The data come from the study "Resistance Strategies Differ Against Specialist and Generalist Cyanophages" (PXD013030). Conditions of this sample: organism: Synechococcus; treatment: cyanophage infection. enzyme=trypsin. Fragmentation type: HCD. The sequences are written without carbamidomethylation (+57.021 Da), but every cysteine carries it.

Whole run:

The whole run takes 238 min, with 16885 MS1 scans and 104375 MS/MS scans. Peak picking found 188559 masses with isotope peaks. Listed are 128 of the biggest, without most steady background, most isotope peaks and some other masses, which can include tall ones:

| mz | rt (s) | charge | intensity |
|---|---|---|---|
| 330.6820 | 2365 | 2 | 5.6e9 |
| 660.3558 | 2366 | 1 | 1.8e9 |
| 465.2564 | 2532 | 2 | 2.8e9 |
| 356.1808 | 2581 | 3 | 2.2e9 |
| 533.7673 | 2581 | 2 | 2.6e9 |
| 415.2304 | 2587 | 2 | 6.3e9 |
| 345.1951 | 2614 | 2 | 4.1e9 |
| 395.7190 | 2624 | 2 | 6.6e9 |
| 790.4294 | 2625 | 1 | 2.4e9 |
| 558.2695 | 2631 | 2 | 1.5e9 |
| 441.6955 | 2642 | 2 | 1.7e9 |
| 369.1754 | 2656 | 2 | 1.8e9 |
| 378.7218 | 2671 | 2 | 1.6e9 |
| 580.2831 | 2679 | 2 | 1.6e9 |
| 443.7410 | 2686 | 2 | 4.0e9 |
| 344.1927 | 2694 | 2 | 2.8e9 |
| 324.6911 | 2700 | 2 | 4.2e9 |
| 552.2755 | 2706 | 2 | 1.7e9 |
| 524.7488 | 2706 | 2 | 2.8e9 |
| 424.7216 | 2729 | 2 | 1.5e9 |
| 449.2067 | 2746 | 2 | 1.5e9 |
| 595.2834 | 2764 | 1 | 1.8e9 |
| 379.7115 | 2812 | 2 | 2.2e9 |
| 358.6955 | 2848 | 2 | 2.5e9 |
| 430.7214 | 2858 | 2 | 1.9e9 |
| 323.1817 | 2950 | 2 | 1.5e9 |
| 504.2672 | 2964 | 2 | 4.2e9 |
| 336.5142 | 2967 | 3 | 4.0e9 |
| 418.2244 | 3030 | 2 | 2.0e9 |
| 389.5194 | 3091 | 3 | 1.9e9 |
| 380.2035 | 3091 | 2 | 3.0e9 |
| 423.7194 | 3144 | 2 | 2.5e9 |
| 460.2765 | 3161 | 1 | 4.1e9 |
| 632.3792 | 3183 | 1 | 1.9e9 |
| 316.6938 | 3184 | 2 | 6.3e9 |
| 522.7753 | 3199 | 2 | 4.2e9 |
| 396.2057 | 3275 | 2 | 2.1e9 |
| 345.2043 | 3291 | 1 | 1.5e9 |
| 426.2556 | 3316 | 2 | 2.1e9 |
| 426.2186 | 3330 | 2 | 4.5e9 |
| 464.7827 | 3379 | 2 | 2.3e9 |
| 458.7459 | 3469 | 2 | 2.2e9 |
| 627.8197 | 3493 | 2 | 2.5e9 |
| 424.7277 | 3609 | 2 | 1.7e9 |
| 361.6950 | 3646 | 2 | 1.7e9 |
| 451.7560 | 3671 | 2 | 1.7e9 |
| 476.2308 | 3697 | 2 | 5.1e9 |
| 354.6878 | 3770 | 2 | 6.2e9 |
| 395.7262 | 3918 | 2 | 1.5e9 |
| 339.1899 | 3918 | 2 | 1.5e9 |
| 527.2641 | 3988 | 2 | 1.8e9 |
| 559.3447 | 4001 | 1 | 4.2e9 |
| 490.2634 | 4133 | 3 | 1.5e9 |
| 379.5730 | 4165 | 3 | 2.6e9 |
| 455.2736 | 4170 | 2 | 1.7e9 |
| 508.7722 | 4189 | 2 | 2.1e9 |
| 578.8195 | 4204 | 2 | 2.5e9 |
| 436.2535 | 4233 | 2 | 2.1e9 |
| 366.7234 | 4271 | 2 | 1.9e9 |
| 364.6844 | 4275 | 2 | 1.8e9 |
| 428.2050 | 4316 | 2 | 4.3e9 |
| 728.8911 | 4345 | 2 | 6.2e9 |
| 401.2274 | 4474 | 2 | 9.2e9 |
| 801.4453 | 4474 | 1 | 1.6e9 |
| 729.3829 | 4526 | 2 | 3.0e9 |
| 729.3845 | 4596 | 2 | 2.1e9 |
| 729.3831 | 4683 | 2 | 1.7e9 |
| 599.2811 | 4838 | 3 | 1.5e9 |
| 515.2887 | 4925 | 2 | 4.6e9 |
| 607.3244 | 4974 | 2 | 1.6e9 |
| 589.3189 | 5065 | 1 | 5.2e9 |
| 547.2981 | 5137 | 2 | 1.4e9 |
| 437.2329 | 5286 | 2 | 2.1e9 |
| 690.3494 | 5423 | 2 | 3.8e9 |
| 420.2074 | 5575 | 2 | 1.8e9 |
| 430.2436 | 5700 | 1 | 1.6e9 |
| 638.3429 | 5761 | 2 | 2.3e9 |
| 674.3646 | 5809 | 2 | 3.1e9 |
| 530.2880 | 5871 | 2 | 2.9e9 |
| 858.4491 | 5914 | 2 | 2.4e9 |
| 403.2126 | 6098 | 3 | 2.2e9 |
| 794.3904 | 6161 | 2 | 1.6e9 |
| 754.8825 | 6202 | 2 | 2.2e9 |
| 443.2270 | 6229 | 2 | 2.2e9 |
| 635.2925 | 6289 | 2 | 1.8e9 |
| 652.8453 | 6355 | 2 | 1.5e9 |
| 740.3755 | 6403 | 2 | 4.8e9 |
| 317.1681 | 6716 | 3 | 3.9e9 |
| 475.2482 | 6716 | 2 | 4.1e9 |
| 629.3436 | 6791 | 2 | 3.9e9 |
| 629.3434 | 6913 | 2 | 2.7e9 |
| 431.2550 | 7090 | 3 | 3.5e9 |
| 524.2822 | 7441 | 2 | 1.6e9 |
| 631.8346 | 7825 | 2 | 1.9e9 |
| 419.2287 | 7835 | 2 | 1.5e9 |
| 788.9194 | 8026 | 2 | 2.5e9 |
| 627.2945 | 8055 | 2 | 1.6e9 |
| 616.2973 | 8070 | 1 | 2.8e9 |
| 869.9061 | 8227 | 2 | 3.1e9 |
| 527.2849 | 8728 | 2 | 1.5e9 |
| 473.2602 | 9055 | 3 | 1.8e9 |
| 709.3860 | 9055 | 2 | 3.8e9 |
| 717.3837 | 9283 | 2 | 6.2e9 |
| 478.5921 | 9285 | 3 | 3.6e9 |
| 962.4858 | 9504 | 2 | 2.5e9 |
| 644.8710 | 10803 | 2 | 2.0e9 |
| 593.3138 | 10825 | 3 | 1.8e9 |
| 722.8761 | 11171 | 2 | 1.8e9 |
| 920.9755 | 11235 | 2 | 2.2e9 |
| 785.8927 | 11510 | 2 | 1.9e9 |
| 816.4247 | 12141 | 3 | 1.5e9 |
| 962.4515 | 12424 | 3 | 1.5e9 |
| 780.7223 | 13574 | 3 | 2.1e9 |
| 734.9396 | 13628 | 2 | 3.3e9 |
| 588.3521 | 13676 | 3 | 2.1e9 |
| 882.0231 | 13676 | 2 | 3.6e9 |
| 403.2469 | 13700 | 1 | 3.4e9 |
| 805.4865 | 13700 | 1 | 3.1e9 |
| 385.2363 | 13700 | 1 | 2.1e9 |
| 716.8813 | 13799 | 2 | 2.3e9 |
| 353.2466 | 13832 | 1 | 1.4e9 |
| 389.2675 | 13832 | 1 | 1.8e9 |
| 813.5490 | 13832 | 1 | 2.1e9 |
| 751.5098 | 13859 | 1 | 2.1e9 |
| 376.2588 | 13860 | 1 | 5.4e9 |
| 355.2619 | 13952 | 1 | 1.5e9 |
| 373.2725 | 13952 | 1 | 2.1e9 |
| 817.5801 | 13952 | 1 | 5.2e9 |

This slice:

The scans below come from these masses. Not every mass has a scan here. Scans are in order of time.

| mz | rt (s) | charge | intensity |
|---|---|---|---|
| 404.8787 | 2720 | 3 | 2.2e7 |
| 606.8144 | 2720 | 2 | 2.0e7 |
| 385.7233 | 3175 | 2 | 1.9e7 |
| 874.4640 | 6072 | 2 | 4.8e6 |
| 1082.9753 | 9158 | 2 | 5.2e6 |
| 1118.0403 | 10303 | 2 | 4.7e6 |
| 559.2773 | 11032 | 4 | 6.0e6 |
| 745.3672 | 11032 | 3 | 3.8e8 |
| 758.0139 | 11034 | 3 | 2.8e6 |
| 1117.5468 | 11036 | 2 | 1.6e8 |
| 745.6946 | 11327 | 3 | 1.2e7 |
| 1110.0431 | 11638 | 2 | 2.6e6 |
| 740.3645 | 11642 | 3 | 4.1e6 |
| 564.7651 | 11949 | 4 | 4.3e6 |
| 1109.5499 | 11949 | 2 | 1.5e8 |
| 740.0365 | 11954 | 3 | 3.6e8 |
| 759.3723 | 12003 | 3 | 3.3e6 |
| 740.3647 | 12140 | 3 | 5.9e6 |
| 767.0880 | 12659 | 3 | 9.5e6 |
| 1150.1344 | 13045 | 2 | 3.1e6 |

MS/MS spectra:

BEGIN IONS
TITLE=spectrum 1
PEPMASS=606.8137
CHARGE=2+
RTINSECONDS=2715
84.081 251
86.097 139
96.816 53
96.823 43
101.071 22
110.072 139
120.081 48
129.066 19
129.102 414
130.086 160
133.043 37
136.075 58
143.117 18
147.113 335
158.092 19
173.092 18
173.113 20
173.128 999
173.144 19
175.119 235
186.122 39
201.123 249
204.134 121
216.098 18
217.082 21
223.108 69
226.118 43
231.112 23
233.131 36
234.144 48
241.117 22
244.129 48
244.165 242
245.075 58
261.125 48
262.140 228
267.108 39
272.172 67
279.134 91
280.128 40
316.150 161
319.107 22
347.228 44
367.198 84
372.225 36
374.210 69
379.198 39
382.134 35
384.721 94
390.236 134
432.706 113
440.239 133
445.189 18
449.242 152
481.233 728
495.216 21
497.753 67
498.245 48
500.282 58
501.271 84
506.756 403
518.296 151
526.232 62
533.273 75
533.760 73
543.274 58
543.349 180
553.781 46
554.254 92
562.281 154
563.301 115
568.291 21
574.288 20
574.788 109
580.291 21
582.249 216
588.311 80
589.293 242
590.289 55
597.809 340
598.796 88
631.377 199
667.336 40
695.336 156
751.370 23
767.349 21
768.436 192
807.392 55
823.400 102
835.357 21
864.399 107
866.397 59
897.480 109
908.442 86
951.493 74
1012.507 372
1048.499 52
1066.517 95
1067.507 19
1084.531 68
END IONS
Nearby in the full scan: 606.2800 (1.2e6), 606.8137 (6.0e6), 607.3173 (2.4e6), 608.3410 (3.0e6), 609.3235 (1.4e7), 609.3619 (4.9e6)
Assignments:
- 147.113: y1
- 262.140: y2
- 390.236: y3
- 518.296: y4
- 631.377: y5
- 768.436: y6
- 384.721: y6^2
- 897.480: y7
- 449.242: y7^2
- 1012.507: y8
- 506.756: y8^2
- 563.301: y9^2
- 201.123: b2
- 316.150: b3
- 445.189: b4
- 582.249: b5
- 695.336: b6
- 823.400: b7
- 951.493: b8
- 1066.517: b9
- 533.760: b9^2
- 129.102: y1-H2O
- 130.086: y1-NH3
- 244.129: y2-H2O
- 372.225: y3-H2O
- 500.282: y4-H2O
- 501.271: y4-NH3
- 440.239: y7-H2O^2
- 497.753: y8-H2O^2
- 498.245: y8-NH3^2
- 1048.499: b9-H2O
- 173.128: a2
- 554.254: a5
- 667.336: a6
- 597.809: precursor-H2O^2
- 217.082: internal DE-CO
- 245.075: internal DE
- 267.108: internal EH
- 382.134: internal DEH
- 495.216: internal IDEH
- 84.081: imm. K-NH3
- 86.097: imm. L/I
- 101.071: imm. Q
- 110.072: imm. H
Interpretation: SIDEHIQKDK (confidence 0.99)

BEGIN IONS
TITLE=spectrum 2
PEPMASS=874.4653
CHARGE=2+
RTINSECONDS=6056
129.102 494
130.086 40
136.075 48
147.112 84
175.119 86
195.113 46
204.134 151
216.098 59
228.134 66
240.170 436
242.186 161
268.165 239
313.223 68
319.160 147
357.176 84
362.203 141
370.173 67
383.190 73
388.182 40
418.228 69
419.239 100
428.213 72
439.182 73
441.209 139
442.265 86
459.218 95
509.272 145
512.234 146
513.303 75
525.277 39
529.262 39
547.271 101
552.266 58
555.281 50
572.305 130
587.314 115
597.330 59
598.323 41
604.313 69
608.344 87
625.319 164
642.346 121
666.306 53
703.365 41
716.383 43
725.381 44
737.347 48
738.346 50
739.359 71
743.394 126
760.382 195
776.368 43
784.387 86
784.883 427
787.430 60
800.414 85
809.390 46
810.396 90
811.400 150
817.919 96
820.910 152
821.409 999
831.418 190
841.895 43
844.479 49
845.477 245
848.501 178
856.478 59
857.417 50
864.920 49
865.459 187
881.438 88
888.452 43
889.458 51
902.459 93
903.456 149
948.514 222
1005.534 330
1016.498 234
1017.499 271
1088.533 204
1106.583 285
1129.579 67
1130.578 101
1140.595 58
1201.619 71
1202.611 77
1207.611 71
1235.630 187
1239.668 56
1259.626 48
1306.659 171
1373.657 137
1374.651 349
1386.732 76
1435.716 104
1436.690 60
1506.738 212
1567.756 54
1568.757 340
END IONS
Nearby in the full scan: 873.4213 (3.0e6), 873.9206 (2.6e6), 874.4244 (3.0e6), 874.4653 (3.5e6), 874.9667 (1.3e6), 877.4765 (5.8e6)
Assignments:
- 147.112: y1
- 362.203: y4
- 509.272: y5
- 608.344: y6
- 948.514: y10
- 1005.534: y11
- 1106.583: y12
- 1235.630: y13
- 1306.659: y14
- 1435.716: y15
- 1506.738: y16
- 817.919: y17^2
- 242.186: b2
- 313.223: b3
- 442.265: b4
- 513.303: b5
- 642.346: b6
- 743.394: b7
- 800.414: b8
- 1140.595: b12
- 1239.668: b13
- 1386.732: b14
- 129.102: y1-H2O
- 130.086: y1-NH3
- 625.319: b6-NH3
- 725.381: b7-H2O
- 865.459: precursor-H2O^2
- 216.098: internal GGT
- 587.314: internal PSGVVF
Interpretation: LKAEAETGPSGVVFGGTK (confidence 0.99)

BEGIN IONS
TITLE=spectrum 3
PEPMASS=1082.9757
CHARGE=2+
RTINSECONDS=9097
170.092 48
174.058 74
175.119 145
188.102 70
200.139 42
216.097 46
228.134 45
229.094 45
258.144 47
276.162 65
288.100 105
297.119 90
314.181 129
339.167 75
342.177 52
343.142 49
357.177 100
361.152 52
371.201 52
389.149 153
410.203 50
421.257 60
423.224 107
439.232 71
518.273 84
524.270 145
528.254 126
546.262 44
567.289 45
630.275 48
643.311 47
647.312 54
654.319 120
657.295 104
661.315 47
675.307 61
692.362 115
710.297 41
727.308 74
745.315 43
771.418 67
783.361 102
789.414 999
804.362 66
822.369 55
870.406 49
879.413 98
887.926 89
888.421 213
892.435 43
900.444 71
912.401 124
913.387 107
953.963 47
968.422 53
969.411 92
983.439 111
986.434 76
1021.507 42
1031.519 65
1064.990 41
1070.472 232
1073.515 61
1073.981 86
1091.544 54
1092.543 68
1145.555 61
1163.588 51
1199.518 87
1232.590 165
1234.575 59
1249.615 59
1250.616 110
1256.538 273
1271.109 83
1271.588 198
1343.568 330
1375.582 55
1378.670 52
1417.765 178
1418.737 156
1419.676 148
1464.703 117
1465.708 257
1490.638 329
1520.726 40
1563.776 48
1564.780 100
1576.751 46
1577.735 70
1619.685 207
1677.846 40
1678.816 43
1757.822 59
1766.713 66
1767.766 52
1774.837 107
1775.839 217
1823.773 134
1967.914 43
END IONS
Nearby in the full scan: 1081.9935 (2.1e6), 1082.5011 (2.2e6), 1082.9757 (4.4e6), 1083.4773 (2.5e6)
Assignments:
- 175.119: y1
- 276.162: y2
- 439.232: y3
- 567.289: y4
- 654.319: y5
- 783.361: y6
- 912.401: y7
- 983.439: y8
- 1070.472: y9
- 1199.518: y10
- 1256.538: y11
- 1343.568: y12
- 1490.638: y13
- 1619.685: y14
- 1823.773: y16
- 229.094: b4
- 342.177: b5
- 546.262: b7
- 675.307: b8
- 822.369: b9
- 528.254: b7-H2O
- 657.295: b8-H2O
- 804.362: b9-H2O
- 314.181: a5
- 518.273: a7
- 647.312: a8
- 1073.981: precursor-H2O^2
- 228.134: internal GGL
Interpretation: GGGGLGFEFSGESAEESQYTR (confidence 0.99)

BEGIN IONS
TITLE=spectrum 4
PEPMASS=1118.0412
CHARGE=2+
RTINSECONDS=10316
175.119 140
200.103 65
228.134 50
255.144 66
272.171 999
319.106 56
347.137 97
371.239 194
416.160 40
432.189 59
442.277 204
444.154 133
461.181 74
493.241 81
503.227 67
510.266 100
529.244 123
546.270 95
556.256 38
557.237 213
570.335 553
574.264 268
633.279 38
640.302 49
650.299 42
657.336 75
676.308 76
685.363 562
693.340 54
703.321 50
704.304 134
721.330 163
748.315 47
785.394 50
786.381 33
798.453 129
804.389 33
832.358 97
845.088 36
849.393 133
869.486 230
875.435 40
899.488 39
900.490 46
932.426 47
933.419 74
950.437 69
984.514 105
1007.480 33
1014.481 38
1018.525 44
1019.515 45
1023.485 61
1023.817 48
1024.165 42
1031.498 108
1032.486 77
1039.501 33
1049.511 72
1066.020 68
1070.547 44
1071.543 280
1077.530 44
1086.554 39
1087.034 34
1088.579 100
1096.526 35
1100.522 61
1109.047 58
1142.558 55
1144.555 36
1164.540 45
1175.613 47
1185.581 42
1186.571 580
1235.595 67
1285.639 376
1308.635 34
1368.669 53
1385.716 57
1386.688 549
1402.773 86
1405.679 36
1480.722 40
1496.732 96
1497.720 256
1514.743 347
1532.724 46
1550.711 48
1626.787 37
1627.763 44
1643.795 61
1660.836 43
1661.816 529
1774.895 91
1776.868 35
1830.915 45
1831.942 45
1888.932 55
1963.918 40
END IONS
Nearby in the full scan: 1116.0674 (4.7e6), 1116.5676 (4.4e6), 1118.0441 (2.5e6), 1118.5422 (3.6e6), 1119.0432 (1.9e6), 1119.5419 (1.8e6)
Assignments:
- 175.119: y1
- 272.171: y2
- 371.239: y3
- 442.277: y4
- 570.335: y5
- 685.363: y6
- 798.453: y7
- 869.486: y8
- 984.514: y9
- 1071.543: y10
- 1186.571: y11
- 1285.639: y12
- 1386.688: y13
- 1514.743: y14
- 1661.816: y15
- 1774.895: y16
- 1888.932: y17
- 200.103: b3
- 347.137: b4
- 461.181: b5
- 574.264: b6
- 721.330: b7
- 849.393: b8
- 950.437: b9
- 1049.511: b10
- 1164.540: b11
- 1550.711: b15
- 1963.918: b19
- 255.144: y2-NH3
- 1368.669: y13-H2O
- 1496.732: y14-H2O
- 1497.720: y14-NH3
- 1643.795: y15-H2O
- 444.154: b5-NH3
- 510.266: b6-CH4SO
- 556.256: b6-H2O
- 557.237: b6-NH3
- 657.336: b7-CH4SO
- 703.321: b7-H2O
- 704.304: b7-NH3
- 785.394: b8-CH4SO
- 832.358: b8-NH3
- 932.426: b9-H2O
- 933.419: b9-NH3
- 1031.498: b10-H2O
- 1032.486: b10-NH3
- 546.270: a6
- 693.340: a7
- 228.134: internal NL
- 319.106: internal GM(+15.99)N
- 432.189: internal GM(+15.99)NL
Interpretation: AAGM(+15.99)NLFQTVDSDALN(+0.98)QAVPR (confidence 0.98)

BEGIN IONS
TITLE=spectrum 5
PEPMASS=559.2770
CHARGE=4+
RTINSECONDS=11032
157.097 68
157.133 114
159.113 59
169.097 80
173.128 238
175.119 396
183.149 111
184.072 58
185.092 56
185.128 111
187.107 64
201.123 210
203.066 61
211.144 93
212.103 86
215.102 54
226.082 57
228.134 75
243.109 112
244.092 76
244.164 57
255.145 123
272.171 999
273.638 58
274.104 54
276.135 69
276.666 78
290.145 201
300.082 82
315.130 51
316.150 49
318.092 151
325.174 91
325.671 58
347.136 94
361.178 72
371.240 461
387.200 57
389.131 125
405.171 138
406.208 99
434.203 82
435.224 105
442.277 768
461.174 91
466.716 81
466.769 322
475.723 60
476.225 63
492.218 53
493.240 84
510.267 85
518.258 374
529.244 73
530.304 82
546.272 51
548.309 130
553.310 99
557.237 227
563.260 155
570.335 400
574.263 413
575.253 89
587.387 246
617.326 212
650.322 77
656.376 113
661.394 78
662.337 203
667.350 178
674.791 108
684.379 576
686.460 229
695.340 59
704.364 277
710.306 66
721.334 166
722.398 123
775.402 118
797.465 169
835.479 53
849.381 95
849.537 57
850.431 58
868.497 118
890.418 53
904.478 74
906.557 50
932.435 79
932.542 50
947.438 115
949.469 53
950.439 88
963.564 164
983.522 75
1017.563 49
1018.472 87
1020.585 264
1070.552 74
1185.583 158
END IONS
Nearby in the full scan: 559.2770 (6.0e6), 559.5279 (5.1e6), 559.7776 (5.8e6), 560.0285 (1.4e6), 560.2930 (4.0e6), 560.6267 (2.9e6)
Against scan 4, the neutral mass is about 0.99 Da lighter. Shared peaks include scan 4's b6, b7, b9, y1, y2, y3, y4 and y5. Shifted by that mass: that scan's y6 to 684.379, y7 to 797.465, y8 to 868.497, y9 to 983.522, y10 to 1070.552.
Assignments:
- 175.119: y1
- 272.171: y2
- 371.240: y3
- 442.277: y4
- 570.335: y5
- 684.379: y6
- 797.465: y7
- 868.497: y8
- 983.522: y9
- 1070.552: y10
- 1185.583: y11
- 347.136: b4
- 574.263: b6
- 721.334: b7
- 950.439: b9
- 255.145: y2-NH3
- 553.310: y5-NH3
- 667.350: y6-NH3
- 510.267: b6-CH4SO
- 557.237: b6-NH3
- 932.435: b9-H2O
- 546.272: a6
- 157.133: internal AL-CO
- 173.128: internal TV-CO
- 185.128: internal AL
- 187.107: internal VD-CO
- 201.123: internal TV
- 203.066: internal DS
- 215.102: internal VD
- 228.134: internal NL
- 243.109: internal NQ
- 274.104: internal SDA
- 276.135: internal FQ
- 300.082: internal DSD-H2O
- 316.150: internal TVD
- 318.092: internal DSD
- 389.131: internal DSDA
Interpretation: AAGM(+15.99)NLFQTVDSDALNQAVPR (confidence 0.99)

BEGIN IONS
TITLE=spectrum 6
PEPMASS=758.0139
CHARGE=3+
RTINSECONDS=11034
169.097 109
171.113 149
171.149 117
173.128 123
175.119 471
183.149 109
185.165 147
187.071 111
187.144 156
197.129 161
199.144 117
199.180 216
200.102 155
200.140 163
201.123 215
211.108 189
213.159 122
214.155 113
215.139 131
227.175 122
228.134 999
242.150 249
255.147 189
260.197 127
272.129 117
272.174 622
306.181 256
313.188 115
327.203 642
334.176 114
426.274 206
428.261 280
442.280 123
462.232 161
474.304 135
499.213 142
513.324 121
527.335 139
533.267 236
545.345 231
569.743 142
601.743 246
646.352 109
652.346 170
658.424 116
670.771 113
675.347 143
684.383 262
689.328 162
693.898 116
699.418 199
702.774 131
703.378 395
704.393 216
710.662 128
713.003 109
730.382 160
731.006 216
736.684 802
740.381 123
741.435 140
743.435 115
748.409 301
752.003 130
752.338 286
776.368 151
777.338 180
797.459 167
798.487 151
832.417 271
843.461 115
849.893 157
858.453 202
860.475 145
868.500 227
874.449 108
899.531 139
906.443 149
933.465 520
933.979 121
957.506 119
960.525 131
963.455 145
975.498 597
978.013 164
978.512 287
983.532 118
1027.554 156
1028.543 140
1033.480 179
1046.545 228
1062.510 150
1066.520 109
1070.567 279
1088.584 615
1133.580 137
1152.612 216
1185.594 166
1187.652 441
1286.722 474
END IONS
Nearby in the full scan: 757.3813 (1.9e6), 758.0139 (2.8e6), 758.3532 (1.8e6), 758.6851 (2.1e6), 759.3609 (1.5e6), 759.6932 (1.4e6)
Relative to scan 5, this peptide measures about 37.94 Da heavier. The peaks in common include that scan's y1, y2, y4, y6, y7, y8, y9 and y10.
Assignments:
- 175.119: y1
- 272.174: y2
- 442.280: y4
- 684.383: y6
- 797.459: y7
- 868.500: y8
- 983.532: y9
- 1070.567: y10
- 776.368: y14^2
- 849.893: y15^2
- 906.443: y16^2
- 963.455: y17^2
- 710.662: y19^3
- 200.102: b3
- 255.147: y2-NH3
- 334.176: y6-NH3^2
- 736.684: precursor-CH4SO^3
- 752.003: precursor-H2O^3
- 752.338: precursor-NH3^3
Interpretation: AAGM(+15.99)NLFQTVDSDALNQAVPR and a calcium ion in place of two protons (+37.947 Da), position not fixed by the fragments (confidence 0.90)

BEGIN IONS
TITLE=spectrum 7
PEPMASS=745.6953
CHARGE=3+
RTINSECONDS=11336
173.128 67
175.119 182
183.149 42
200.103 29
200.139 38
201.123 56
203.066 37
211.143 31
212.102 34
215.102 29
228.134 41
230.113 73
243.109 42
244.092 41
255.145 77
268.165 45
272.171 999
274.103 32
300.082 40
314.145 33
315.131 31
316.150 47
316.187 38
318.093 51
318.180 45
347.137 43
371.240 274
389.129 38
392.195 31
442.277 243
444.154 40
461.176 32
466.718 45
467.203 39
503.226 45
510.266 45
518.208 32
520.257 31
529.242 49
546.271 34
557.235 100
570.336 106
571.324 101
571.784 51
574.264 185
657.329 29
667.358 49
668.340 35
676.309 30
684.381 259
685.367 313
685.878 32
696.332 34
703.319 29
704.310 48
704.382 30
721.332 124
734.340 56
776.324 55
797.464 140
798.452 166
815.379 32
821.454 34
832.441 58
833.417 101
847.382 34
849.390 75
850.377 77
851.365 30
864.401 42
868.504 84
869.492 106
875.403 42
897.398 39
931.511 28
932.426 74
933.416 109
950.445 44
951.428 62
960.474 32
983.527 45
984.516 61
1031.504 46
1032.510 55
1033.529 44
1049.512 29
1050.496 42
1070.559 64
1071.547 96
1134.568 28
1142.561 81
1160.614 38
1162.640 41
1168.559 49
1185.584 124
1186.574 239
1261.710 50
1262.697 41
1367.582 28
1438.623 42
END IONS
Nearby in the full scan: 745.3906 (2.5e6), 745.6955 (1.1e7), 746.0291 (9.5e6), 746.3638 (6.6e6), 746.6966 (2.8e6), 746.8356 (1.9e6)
Assignments:
- 175.119: y1
- 272.171: y2
- 371.240: y3
- 442.277: y4
- 570.336: y5
- 684.381: y6
- 797.464: y7
- 868.504: y8
- 983.527: y9
- 1070.559: y10
- 1185.584: y11
- 200.103: b3
- 347.137: b4
- 461.176: b5
- 574.264: b6
- 721.332: b7
- 850.377: b8
- 951.428: b9
- 1050.496: b10
- 1367.582: b13
- 1438.623: b14
- 255.145: y2-NH3
- 667.358: y6-NH3
- 1168.559: y11-NH3
- 444.154: b5-NH3
- 510.266: b6-CH4SO
- 557.235: b6-NH3
- 703.319: b7-H2O
- 704.310: b7-NH3
- 933.416: b9-H2O
- 546.271: a6
- 173.128: internal TV-CO
- 200.139: internal NL-CO
- 201.123: internal TV
- 203.066: internal DS
- 215.102: internal VD
- 228.134: internal NL
- 243.109: internal NQ
- 268.165: internal AVP
- 274.103: internal SDA
- 300.082: internal DSD-H2O
- 314.145: internal NQA
- 316.150: internal TVD
- 318.093: internal DSD
- 389.129: internal DSDA
Interpretation: AAGM(+15.99)NLFQ(+0.98)TVDSDALNQAVPR (confidence 0.45) or AAGM(+15.99)NLFQTVDSDALN(+0.98)QAVPR (confidence 0.20) or AAGM(+15.99)NLFQTVDSDALNQ(+0.98)AVPR (confidence 0.05)
The doubt is over which residue is modified.

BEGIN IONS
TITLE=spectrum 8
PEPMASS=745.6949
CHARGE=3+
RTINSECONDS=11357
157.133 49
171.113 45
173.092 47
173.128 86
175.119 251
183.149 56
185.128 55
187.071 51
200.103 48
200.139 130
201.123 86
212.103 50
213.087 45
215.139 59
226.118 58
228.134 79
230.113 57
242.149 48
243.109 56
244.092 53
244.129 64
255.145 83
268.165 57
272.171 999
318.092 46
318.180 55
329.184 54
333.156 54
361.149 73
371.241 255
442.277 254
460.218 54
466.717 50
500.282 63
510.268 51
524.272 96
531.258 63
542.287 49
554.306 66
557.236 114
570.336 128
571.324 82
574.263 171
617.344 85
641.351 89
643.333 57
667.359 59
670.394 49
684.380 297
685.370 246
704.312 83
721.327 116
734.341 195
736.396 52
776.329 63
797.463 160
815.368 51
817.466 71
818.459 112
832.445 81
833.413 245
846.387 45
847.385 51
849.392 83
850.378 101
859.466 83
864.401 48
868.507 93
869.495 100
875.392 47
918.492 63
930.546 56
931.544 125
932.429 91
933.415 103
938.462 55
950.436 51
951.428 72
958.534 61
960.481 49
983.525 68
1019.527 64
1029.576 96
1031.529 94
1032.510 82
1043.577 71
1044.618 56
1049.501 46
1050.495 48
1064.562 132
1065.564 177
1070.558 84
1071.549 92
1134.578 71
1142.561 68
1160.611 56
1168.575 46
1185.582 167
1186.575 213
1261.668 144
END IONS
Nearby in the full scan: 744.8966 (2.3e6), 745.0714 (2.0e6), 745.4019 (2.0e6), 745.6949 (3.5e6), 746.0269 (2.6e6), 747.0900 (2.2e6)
The same neutral mass as scan 4, in a different charge state, but 17 min later. A modification may sit on another residue here, which would move the fragments between the two sites. Shared peaks include scan 4's b3, b6, b7, y1, y2, y3, y4 and y5.
Assignments:
- 175.119: y1
- 272.171: y2
- 371.241: y3
- 442.277: y4
- 570.336: y5
- 684.380: y6
- 797.463: y7
- 868.507: y8
- 983.525: y9
- 1070.558: y10
- 1185.582: y11
- 200.103: b3
- 574.263: b6
- 721.327: b7
- 850.378: b8
- 951.428: b9
- 1050.495: b10
- 255.145: y2-NH3
- 667.359: y6-NH3
- 510.268: b6-CH4SO
- 557.236: b6-NH3
- 704.312: b7-NH3
- 933.415: b9-H2O
- 268.165: internal AVP
- 318.092: internal DSD
Interpretation: AAGM(+15.99)NLFQ(+0.98)TVDSDALNQAVPR (confidence 0.60) or AAGM(+15.99)NLFQTVDSDALNQAVPR at M+1 (confidence 0.05) or AAGM(+15.99)N(+0.98)LFQTVDSDALNQAVPR (confidence 0.05)

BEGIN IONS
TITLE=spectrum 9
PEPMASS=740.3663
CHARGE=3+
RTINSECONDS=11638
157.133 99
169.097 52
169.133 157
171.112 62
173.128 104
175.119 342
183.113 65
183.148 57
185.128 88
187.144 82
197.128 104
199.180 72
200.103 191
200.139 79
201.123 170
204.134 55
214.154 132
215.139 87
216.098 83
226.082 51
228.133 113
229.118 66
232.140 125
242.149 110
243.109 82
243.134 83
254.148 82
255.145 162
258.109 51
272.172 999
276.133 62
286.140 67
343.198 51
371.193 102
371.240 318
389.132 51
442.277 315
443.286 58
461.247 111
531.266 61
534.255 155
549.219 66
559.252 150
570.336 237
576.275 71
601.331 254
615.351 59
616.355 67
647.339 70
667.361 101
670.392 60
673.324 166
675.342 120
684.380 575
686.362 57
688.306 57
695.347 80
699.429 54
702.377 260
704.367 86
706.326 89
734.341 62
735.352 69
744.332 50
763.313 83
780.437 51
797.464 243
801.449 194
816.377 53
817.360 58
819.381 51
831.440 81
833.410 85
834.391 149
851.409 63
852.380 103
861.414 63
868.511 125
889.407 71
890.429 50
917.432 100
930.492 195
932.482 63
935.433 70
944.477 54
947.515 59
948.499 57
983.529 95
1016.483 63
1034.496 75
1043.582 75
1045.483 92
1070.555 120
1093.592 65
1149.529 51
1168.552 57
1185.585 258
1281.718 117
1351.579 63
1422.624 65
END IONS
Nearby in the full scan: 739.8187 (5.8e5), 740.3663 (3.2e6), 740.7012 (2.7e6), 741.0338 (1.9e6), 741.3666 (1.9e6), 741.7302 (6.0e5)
Relative to scan 4, the neutral mass is about 15.99 Da lighter. Recurring here: scan 4's b3, y1, y2, y3, y4 and y5.
Assignments:
- 175.119: y1
- 272.172: y2
- 371.240: y3
- 442.277: y4
- 570.336: y5
- 684.380: y6
- 797.464: y7
- 868.511: y8
- 983.529: y9
- 1070.555: y10
- 1185.585: y11
- 200.103: b3
- 559.252: b6
- 706.326: b7
- 834.391: b8
- 935.433: b9
- 1034.496: b10
- 1149.529: b11
- 1351.579: b13
- 1422.624: b14
- 255.145: y2-NH3
- 667.361: y6-NH3
- 780.437: y7-NH3
- 1168.552: y11-NH3
- 688.306: b7-H2O
- 816.377: b8-H2O
- 817.360: b8-NH3
- 1016.483: b10-H2O
- 157.133: internal AL-CO
- 169.133: internal VP-CO
- 171.112: internal AV
- 173.128: internal TV-CO
- 183.113: internal TV-H2O
- 185.128: internal AL
- 197.128: internal VP
- 200.139: internal LN-CO
- 201.123: internal TV
- 228.133: internal LN
- 229.118: internal N(+0.98)L
- 243.109: internal NQ
- 276.133: internal FQ
- 389.132: internal DSDA
Interpretation: AAGMN(+0.98)LFQTVDSDALNQAVPR (confidence 0.95)

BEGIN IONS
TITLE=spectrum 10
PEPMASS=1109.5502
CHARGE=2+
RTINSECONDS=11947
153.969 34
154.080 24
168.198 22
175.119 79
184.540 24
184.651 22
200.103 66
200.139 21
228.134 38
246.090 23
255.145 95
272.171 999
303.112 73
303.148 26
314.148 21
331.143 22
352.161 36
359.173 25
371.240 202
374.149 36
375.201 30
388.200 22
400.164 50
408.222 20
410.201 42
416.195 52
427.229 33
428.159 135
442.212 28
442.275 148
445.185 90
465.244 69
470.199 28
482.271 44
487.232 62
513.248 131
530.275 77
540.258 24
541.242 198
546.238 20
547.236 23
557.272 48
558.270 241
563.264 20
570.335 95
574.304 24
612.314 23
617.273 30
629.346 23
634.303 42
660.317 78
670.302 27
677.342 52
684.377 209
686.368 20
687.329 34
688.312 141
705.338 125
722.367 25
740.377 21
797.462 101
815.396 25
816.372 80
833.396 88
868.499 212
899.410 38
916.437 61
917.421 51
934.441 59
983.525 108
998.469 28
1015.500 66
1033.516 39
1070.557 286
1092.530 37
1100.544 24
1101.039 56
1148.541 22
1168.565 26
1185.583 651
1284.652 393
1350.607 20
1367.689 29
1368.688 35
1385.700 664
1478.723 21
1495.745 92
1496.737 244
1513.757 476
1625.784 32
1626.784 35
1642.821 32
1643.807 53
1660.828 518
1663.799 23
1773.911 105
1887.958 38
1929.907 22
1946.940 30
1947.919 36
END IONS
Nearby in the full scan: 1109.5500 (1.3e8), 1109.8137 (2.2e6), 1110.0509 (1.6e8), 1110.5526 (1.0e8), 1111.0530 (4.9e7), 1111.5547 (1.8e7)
Relative to scan 9, the neutral mass is about 0.99 Da lighter. The peaks in common include scan 9's y4, y5, y6, y7, y8, y9, y10 and y11. Moved by the same mass: scan 9's b6 to 558.270, b7 to 705.338, b8 to 833.396, b9 to 934.441, b10 to 1033.516.
Assignments:
- 175.119: y1
- 272.171: y2
- 371.240: y3
- 442.275: y4
- 570.335: y5
- 684.377: y6
- 797.462: y7
- 868.499: y8
- 983.525: y9
- 1070.557: y10
- 1185.583: y11
- 1284.652: y12
- 1385.700: y13
- 1513.757: y14
- 1660.828: y15
- 1773.911: y16
- 1887.958: y17
- 200.103: b3
- 331.143: b4
- 445.185: b5
- 558.270: b6
- 705.338: b7
- 833.396: b8
- 934.441: b9
- 1033.516: b10
- 1148.541: b11
- 1350.607: b13
- 1946.940: b19
- 255.145: y2-NH3
- 1168.565: y11-NH3
- 1367.689: y13-H2O
- 1495.745: y14-H2O
- 1496.737: y14-NH3
- 1642.821: y15-H2O
- 1643.807: y15-NH3
- 428.159: b5-NH3
- 540.258: b6-H2O
- 541.242: b6-NH3
- 687.329: b7-H2O
- 688.312: b7-NH3
- 816.372: b8-NH3
- 916.437: b9-H2O
- 917.421: b9-NH3
- 1015.500: b10-H2O
- 1929.907: b19-NH3
- 303.148: a4
- 530.275: a6
- 677.342: a7
- 1100.544: precursor-H2O^2
- 1101.039: precursor-NH3^2
- 200.139: internal NL-CO
- 228.134: internal NL
- 246.090: internal MN
- 303.112: internal GMN
- 314.148: internal NQA
- 359.173: internal MNL
- 374.149: internal AGMN
- 375.201: internal NLF
- 416.195: internal GMNL
- 427.229: internal ALNQ
- 1368.688: y13-H2O M+1
Interpretation: AAGMNLFQTVDSDALNQAVPR (confidence 0.99)

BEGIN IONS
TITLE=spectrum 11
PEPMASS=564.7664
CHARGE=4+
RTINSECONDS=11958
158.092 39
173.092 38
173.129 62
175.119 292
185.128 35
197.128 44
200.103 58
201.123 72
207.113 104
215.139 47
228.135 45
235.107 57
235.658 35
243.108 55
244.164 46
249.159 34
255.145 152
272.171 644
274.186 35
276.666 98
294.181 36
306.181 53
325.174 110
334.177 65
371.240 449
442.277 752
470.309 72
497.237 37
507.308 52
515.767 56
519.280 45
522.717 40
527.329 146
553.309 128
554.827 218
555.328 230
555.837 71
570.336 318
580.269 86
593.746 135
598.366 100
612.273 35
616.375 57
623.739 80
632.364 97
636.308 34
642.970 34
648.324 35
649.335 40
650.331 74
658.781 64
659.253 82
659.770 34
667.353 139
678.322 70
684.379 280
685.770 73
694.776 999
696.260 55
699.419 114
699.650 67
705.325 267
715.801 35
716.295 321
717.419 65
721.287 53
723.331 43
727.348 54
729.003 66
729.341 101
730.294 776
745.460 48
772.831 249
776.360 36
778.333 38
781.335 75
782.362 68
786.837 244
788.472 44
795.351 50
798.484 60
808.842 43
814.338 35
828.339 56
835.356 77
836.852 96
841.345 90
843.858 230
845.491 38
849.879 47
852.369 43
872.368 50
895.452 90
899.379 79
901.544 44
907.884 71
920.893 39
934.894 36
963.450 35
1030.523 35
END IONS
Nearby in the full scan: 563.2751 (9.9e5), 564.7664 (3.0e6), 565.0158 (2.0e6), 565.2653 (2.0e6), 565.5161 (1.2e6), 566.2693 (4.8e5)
Against scan 6, the neutral mass is about 15.98 Da lighter. Shared peaks include that scan's b3, y1, y2, y4, y6, y14^2 and y17^2.
Assignments:
- 175.119: y1
- 272.171: y2
- 371.240: y3
- 442.277: y4
- 570.336: y5
- 684.379: y6
- 612.273: y11^2
- 776.360: y14^2
- 963.450: y17^2
- 200.103: b3
- 158.092: y1-NH3
- 255.145: y2-NH3
- 553.309: y5-NH3
- 667.353: y6-NH3
- 334.177: y6-NH3^2
Interpretation: AAGMNLFQTVDSDALNQAVPR with a calcium ion in place of two protons (+37.947 Da); the site is not settled (confidence 0.90)

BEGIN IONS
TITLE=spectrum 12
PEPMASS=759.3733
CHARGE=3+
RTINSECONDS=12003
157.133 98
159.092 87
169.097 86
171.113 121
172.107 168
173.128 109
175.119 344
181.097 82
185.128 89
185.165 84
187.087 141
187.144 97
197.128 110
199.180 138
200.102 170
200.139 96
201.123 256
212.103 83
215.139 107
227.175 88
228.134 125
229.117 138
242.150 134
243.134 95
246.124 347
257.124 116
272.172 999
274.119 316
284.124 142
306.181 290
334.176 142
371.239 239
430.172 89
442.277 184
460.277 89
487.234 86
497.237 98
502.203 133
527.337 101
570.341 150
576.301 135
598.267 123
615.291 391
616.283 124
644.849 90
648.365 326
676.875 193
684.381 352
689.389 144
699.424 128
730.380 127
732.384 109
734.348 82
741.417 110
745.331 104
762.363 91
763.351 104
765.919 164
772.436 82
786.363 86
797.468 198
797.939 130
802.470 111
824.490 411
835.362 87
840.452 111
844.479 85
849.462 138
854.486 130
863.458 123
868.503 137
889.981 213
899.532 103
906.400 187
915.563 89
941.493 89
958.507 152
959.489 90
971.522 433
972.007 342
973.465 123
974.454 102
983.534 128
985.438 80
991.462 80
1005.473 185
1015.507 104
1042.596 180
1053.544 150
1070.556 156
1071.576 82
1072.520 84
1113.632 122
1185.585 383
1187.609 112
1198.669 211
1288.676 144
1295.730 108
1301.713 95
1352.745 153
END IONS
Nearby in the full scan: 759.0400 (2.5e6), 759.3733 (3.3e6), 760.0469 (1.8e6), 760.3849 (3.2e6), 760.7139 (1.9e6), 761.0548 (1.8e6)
Against scan 5, the neutral mass is about 42.02 Da heavier. Recurring here: scan 5's y4, y5, y6, y7, y8, y9, y10 and y11. Moved by the same mass: scan 5's b6 to 616.283, b7 to 763.351.
Assignments:
- 175.119: y1
- 272.172: y2
- 371.239: y3
- 442.277: y4
- 570.341: y5
- 684.381: y6
- 797.468: y7
- 868.503: y8
- 983.534: y9
- 1070.556: y10
- 1185.585: y11
- 616.283: b6
- 763.351: b7
- 334.176: y6-NH3^2
- 1053.544: y10-NH3
- 598.267: b6-H2O
- 745.331: b7-H2O
- 974.454: b9-H2O
Interpretation: (+42.01)-AAGM(+15.99)NLFQTVDSDALNQAVPR (confidence 0.50)

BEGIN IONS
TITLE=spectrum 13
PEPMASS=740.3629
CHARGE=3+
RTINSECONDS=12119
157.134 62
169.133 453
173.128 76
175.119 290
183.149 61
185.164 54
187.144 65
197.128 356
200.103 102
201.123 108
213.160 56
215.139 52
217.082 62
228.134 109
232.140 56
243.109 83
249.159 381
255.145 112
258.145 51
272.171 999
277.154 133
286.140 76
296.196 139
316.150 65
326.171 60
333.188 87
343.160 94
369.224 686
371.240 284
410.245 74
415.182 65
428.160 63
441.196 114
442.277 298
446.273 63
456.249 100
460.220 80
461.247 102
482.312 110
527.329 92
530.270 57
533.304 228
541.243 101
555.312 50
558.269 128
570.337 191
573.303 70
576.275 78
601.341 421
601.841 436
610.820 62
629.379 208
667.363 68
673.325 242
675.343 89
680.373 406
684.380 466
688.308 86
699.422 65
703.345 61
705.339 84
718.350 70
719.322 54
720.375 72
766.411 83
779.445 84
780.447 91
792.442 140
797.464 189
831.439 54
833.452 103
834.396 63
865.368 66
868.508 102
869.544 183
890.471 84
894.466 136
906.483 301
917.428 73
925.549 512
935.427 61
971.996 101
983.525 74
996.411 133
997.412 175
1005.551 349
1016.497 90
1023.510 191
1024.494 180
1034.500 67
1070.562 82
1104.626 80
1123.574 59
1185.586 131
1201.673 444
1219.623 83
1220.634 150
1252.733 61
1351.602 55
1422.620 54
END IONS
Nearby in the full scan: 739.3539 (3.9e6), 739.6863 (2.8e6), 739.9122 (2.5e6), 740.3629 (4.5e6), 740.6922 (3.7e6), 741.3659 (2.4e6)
Same precursor as scan 9, but 8 min later. A modification may sit on another residue here, which would move the fragments between the two sites. Recurring here: that scan's y4, y5, y6, y7, y8, y9, y10 and y11.
Assignments:
- 175.119: y1
- 272.171: y2
- 371.240: y3
- 442.277: y4
- 570.337: y5
- 684.380: y6
- 797.464: y7
- 868.508: y8
- 983.525: y9
- 1070.562: y10
- 1185.586: y11
- 200.103: b3
- 558.269: b6
- 705.339: b7
- 935.427: b9
- 1034.500: b10
- 1422.620: b14
- 255.145: y2-NH3
- 277.154: y5-NH3^2
- 428.160: b5-NH3
- 541.243: b6-NH3
- 688.308: b7-NH3
- 917.428: b9-H2O
- 1016.497: b10-H2O
- 316.150: internal TVD
Interpretation: AAGMNLFQ(+0.98)TVDSDALNQAVPR (confidence 0.95)

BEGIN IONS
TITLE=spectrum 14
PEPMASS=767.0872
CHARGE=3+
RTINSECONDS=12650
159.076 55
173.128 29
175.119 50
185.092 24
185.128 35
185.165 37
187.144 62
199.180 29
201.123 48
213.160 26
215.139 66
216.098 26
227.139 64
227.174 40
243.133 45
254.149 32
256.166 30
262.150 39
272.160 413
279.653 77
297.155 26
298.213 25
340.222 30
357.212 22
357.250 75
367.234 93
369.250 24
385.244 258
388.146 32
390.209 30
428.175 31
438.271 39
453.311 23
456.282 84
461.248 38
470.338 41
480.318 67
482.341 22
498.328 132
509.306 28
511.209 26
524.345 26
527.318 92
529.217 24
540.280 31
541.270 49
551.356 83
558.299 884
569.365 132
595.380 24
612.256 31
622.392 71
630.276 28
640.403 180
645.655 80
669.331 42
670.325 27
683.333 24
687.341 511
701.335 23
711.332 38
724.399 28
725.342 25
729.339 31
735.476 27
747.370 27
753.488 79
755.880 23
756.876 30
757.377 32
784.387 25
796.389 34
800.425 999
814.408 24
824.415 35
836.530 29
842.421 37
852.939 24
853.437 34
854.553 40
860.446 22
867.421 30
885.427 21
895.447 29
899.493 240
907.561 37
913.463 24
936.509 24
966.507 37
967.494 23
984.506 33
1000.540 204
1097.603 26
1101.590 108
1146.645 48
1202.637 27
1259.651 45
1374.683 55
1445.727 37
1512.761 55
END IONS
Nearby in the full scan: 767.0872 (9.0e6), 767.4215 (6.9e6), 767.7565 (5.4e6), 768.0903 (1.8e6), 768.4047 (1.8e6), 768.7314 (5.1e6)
Assignments:
- 175.119: y1
- 262.150: y2
- 390.209: y3
- 461.248: y4
- 558.299: y5
- 279.653: y5^2
- 687.341: y6
- 800.425: y7
- 899.493: y8
- 1000.540: y9
- 1101.590: y10
- 1202.637: y11
- 1259.651: y12
- 1374.683: y13
- 1445.727: y14
- 159.076: b2
- 272.160: b3
- 385.244: b4
- 498.328: b5
- 569.365: b6
- 640.403: b7
- 753.488: b8
- 541.270: y5-NH3
- 669.331: y6-H2O
- 254.149: b3-H2O
- 367.234: b4-H2O
- 480.318: b5-H2O
- 551.356: b6-H2O
- 622.392: b7-H2O
- 735.476: b8-H2O
- 836.530: b9-H2O
- 907.561: b10-H2O
- 357.250: a4
- 173.128: internal TV-CO
- 185.128: internal AL
- 185.165: internal VI-CO
- 187.144: internal LT-CO
- 199.180: internal LL-CO
- 201.123: internal TV
- 213.160: internal VI
- 215.139: internal LT
- 216.098: internal QS
- 227.174: internal LL
- 243.133: internal IE
- 256.166: internal LAA
- 297.155: internal PAQ
- 298.213: internal ALL
- 357.212: internal AALT
- 369.250: internal LLAA
Interpretation: SALLLAALTADGTTTVIEPAQSR (confidence 0.99)

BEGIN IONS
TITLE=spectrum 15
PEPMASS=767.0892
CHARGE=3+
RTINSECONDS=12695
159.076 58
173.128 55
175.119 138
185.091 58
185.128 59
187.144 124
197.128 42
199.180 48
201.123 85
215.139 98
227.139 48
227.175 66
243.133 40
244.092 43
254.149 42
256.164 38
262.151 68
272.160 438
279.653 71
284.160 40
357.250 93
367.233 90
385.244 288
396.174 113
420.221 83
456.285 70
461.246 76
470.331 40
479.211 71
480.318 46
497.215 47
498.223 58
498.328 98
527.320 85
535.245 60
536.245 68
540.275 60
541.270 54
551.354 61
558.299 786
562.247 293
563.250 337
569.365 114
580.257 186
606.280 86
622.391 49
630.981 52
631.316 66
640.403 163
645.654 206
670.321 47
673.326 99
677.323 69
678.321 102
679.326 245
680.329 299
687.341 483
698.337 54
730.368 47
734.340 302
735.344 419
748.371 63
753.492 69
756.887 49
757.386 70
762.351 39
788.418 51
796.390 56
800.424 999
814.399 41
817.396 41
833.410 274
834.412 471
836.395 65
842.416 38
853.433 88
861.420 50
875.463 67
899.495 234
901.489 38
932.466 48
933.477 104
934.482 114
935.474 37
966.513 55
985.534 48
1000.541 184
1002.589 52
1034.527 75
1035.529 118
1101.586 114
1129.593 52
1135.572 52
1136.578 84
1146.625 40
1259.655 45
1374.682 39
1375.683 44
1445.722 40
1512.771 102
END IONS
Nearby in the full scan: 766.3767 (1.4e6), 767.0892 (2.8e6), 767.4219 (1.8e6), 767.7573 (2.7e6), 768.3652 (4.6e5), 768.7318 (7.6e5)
Same precursor as scan 14. Recurring here: that scan's y6, y7, y8, y9, y10, y12, y13 and y14.
Assignments:
- 175.119: y1
- 262.151: y2
- 461.246: y4
- 558.299: y5
- 279.653: y5^2
- 687.341: y6
- 800.424: y7
- 899.495: y8
- 1000.541: y9
- 1101.586: y10
- 1259.655: y12
- 1374.682: y13
- 1445.722: y14
- 159.076: b2
- 272.160: b3
- 385.244: b4
- 498.328: b5
- 569.365: b6
- 640.403: b7
- 753.492: b8
- 541.270: y5-NH3
- 670.321: y6-NH3
- 679.326: y13-NH3^2
- 254.149: b3-H2O
- 367.233: b4-H2O
- 480.318: b5-H2O
- 551.354: b6-H2O
- 622.391: b7-H2O
- 357.250: a4
- 470.331: a5
- 173.128: internal TV-CO
- 185.128: internal AL
- 187.144: internal LT-CO
- 197.128: internal LT-H2O
- 199.180: internal LL-CO
- 201.123: internal TV
- 215.139: internal LT
- 227.175: internal LL
- 243.133: internal IE
- 244.092: internal ADG
- 256.164: internal LAA
- 1375.683: y13 M+1
Interpretation: SALLLAALTADGTTTVIEPAQSR (confidence 0.99)

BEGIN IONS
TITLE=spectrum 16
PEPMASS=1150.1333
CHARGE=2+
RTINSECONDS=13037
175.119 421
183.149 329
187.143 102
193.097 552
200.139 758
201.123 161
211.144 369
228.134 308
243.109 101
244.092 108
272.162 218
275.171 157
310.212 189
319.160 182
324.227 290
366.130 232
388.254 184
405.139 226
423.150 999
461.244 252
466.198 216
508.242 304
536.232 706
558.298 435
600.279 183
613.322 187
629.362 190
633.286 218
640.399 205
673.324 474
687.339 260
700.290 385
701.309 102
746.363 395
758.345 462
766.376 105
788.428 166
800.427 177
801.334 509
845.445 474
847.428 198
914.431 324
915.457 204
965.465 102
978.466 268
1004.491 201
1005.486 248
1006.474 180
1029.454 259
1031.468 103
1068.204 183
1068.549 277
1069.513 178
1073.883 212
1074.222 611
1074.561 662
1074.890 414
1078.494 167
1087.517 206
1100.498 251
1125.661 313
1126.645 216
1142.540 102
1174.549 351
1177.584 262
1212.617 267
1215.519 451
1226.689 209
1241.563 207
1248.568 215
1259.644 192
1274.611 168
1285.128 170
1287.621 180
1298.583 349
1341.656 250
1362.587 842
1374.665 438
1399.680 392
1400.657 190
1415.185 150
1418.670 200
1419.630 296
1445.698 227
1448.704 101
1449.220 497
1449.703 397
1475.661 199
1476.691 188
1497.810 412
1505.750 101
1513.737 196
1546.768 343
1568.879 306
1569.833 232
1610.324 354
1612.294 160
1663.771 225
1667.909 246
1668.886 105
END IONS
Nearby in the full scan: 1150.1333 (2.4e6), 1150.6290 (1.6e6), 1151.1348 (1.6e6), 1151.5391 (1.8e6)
Same neutral mass as scan 15, in a different charge state, but 6 min later. Shared peaks include scan 15's y1, y4, y5, y6, y7, y12, y13 and y14.
Assignments:
- 175.119: y1
- 461.244: y4
- 558.298: y5
- 687.339: y6
- 800.427: y7
- 1259.644: y12
- 1374.665: y13
- 1445.698: y14
- 1546.768: y15
- 272.162: b3
- 640.399: b7
Interpretation: SALLLAALTADGTTTVIEPAQSR (confidence 0.90)

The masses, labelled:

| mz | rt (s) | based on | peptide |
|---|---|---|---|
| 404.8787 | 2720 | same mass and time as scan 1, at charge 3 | SIDEHIQKDK |
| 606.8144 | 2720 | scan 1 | SIDEHIQKDK |
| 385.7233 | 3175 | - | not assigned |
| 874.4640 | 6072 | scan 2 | LKAEAETGPSGVVFGGTK |
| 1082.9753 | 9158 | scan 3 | GGGGLGFEFSGESAEESQYTR |
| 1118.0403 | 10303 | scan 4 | AAGM(+15.99)NLFQTVDSDALN(+0.98)QAVPR |
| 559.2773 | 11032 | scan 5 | AAGM(+15.99)NLFQTVDSDALNQAVPR |
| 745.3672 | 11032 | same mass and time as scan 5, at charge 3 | AAGM(+15.99)NLFQTVDSDALNQAVPR |
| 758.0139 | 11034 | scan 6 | AAGM(+15.99)NLFQTVDSDALNQAVPR with a calcium ion in place of two protons (+37.947 Da); the site is not settled |
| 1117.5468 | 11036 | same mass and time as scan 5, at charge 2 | AAGM(+15.99)NLFQTVDSDALNQAVPR |
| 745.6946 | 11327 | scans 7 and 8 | AAGM(+15.99)NLFQ(+0.98)TVDSDALNQAVPR (uncertain) |
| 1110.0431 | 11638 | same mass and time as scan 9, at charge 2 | AAGMN(+0.98)LFQTVDSDALNQAVPR |
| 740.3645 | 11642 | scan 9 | AAGMN(+0.98)LFQTVDSDALNQAVPR |
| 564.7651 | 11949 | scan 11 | AAGMNLFQTVDSDALNQAVPR with a calcium ion in place of two protons (+37.947 Da) (unlocalised) |
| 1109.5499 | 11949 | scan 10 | AAGMNLFQTVDSDALNQAVPR |
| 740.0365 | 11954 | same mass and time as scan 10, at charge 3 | AAGMNLFQTVDSDALNQAVPR |
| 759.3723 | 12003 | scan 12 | (+42.01)-AAGM(+15.99)NLFQTVDSDALNQAVPR (uncertain) |
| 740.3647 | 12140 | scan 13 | AAGMNLFQ(+0.98)TVDSDALNQAVPR |
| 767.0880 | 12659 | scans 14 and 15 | SALLLAALTADGTTTVIEPAQSR |
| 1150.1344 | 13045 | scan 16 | SALLLAALTADGTTTVIEPAQSR |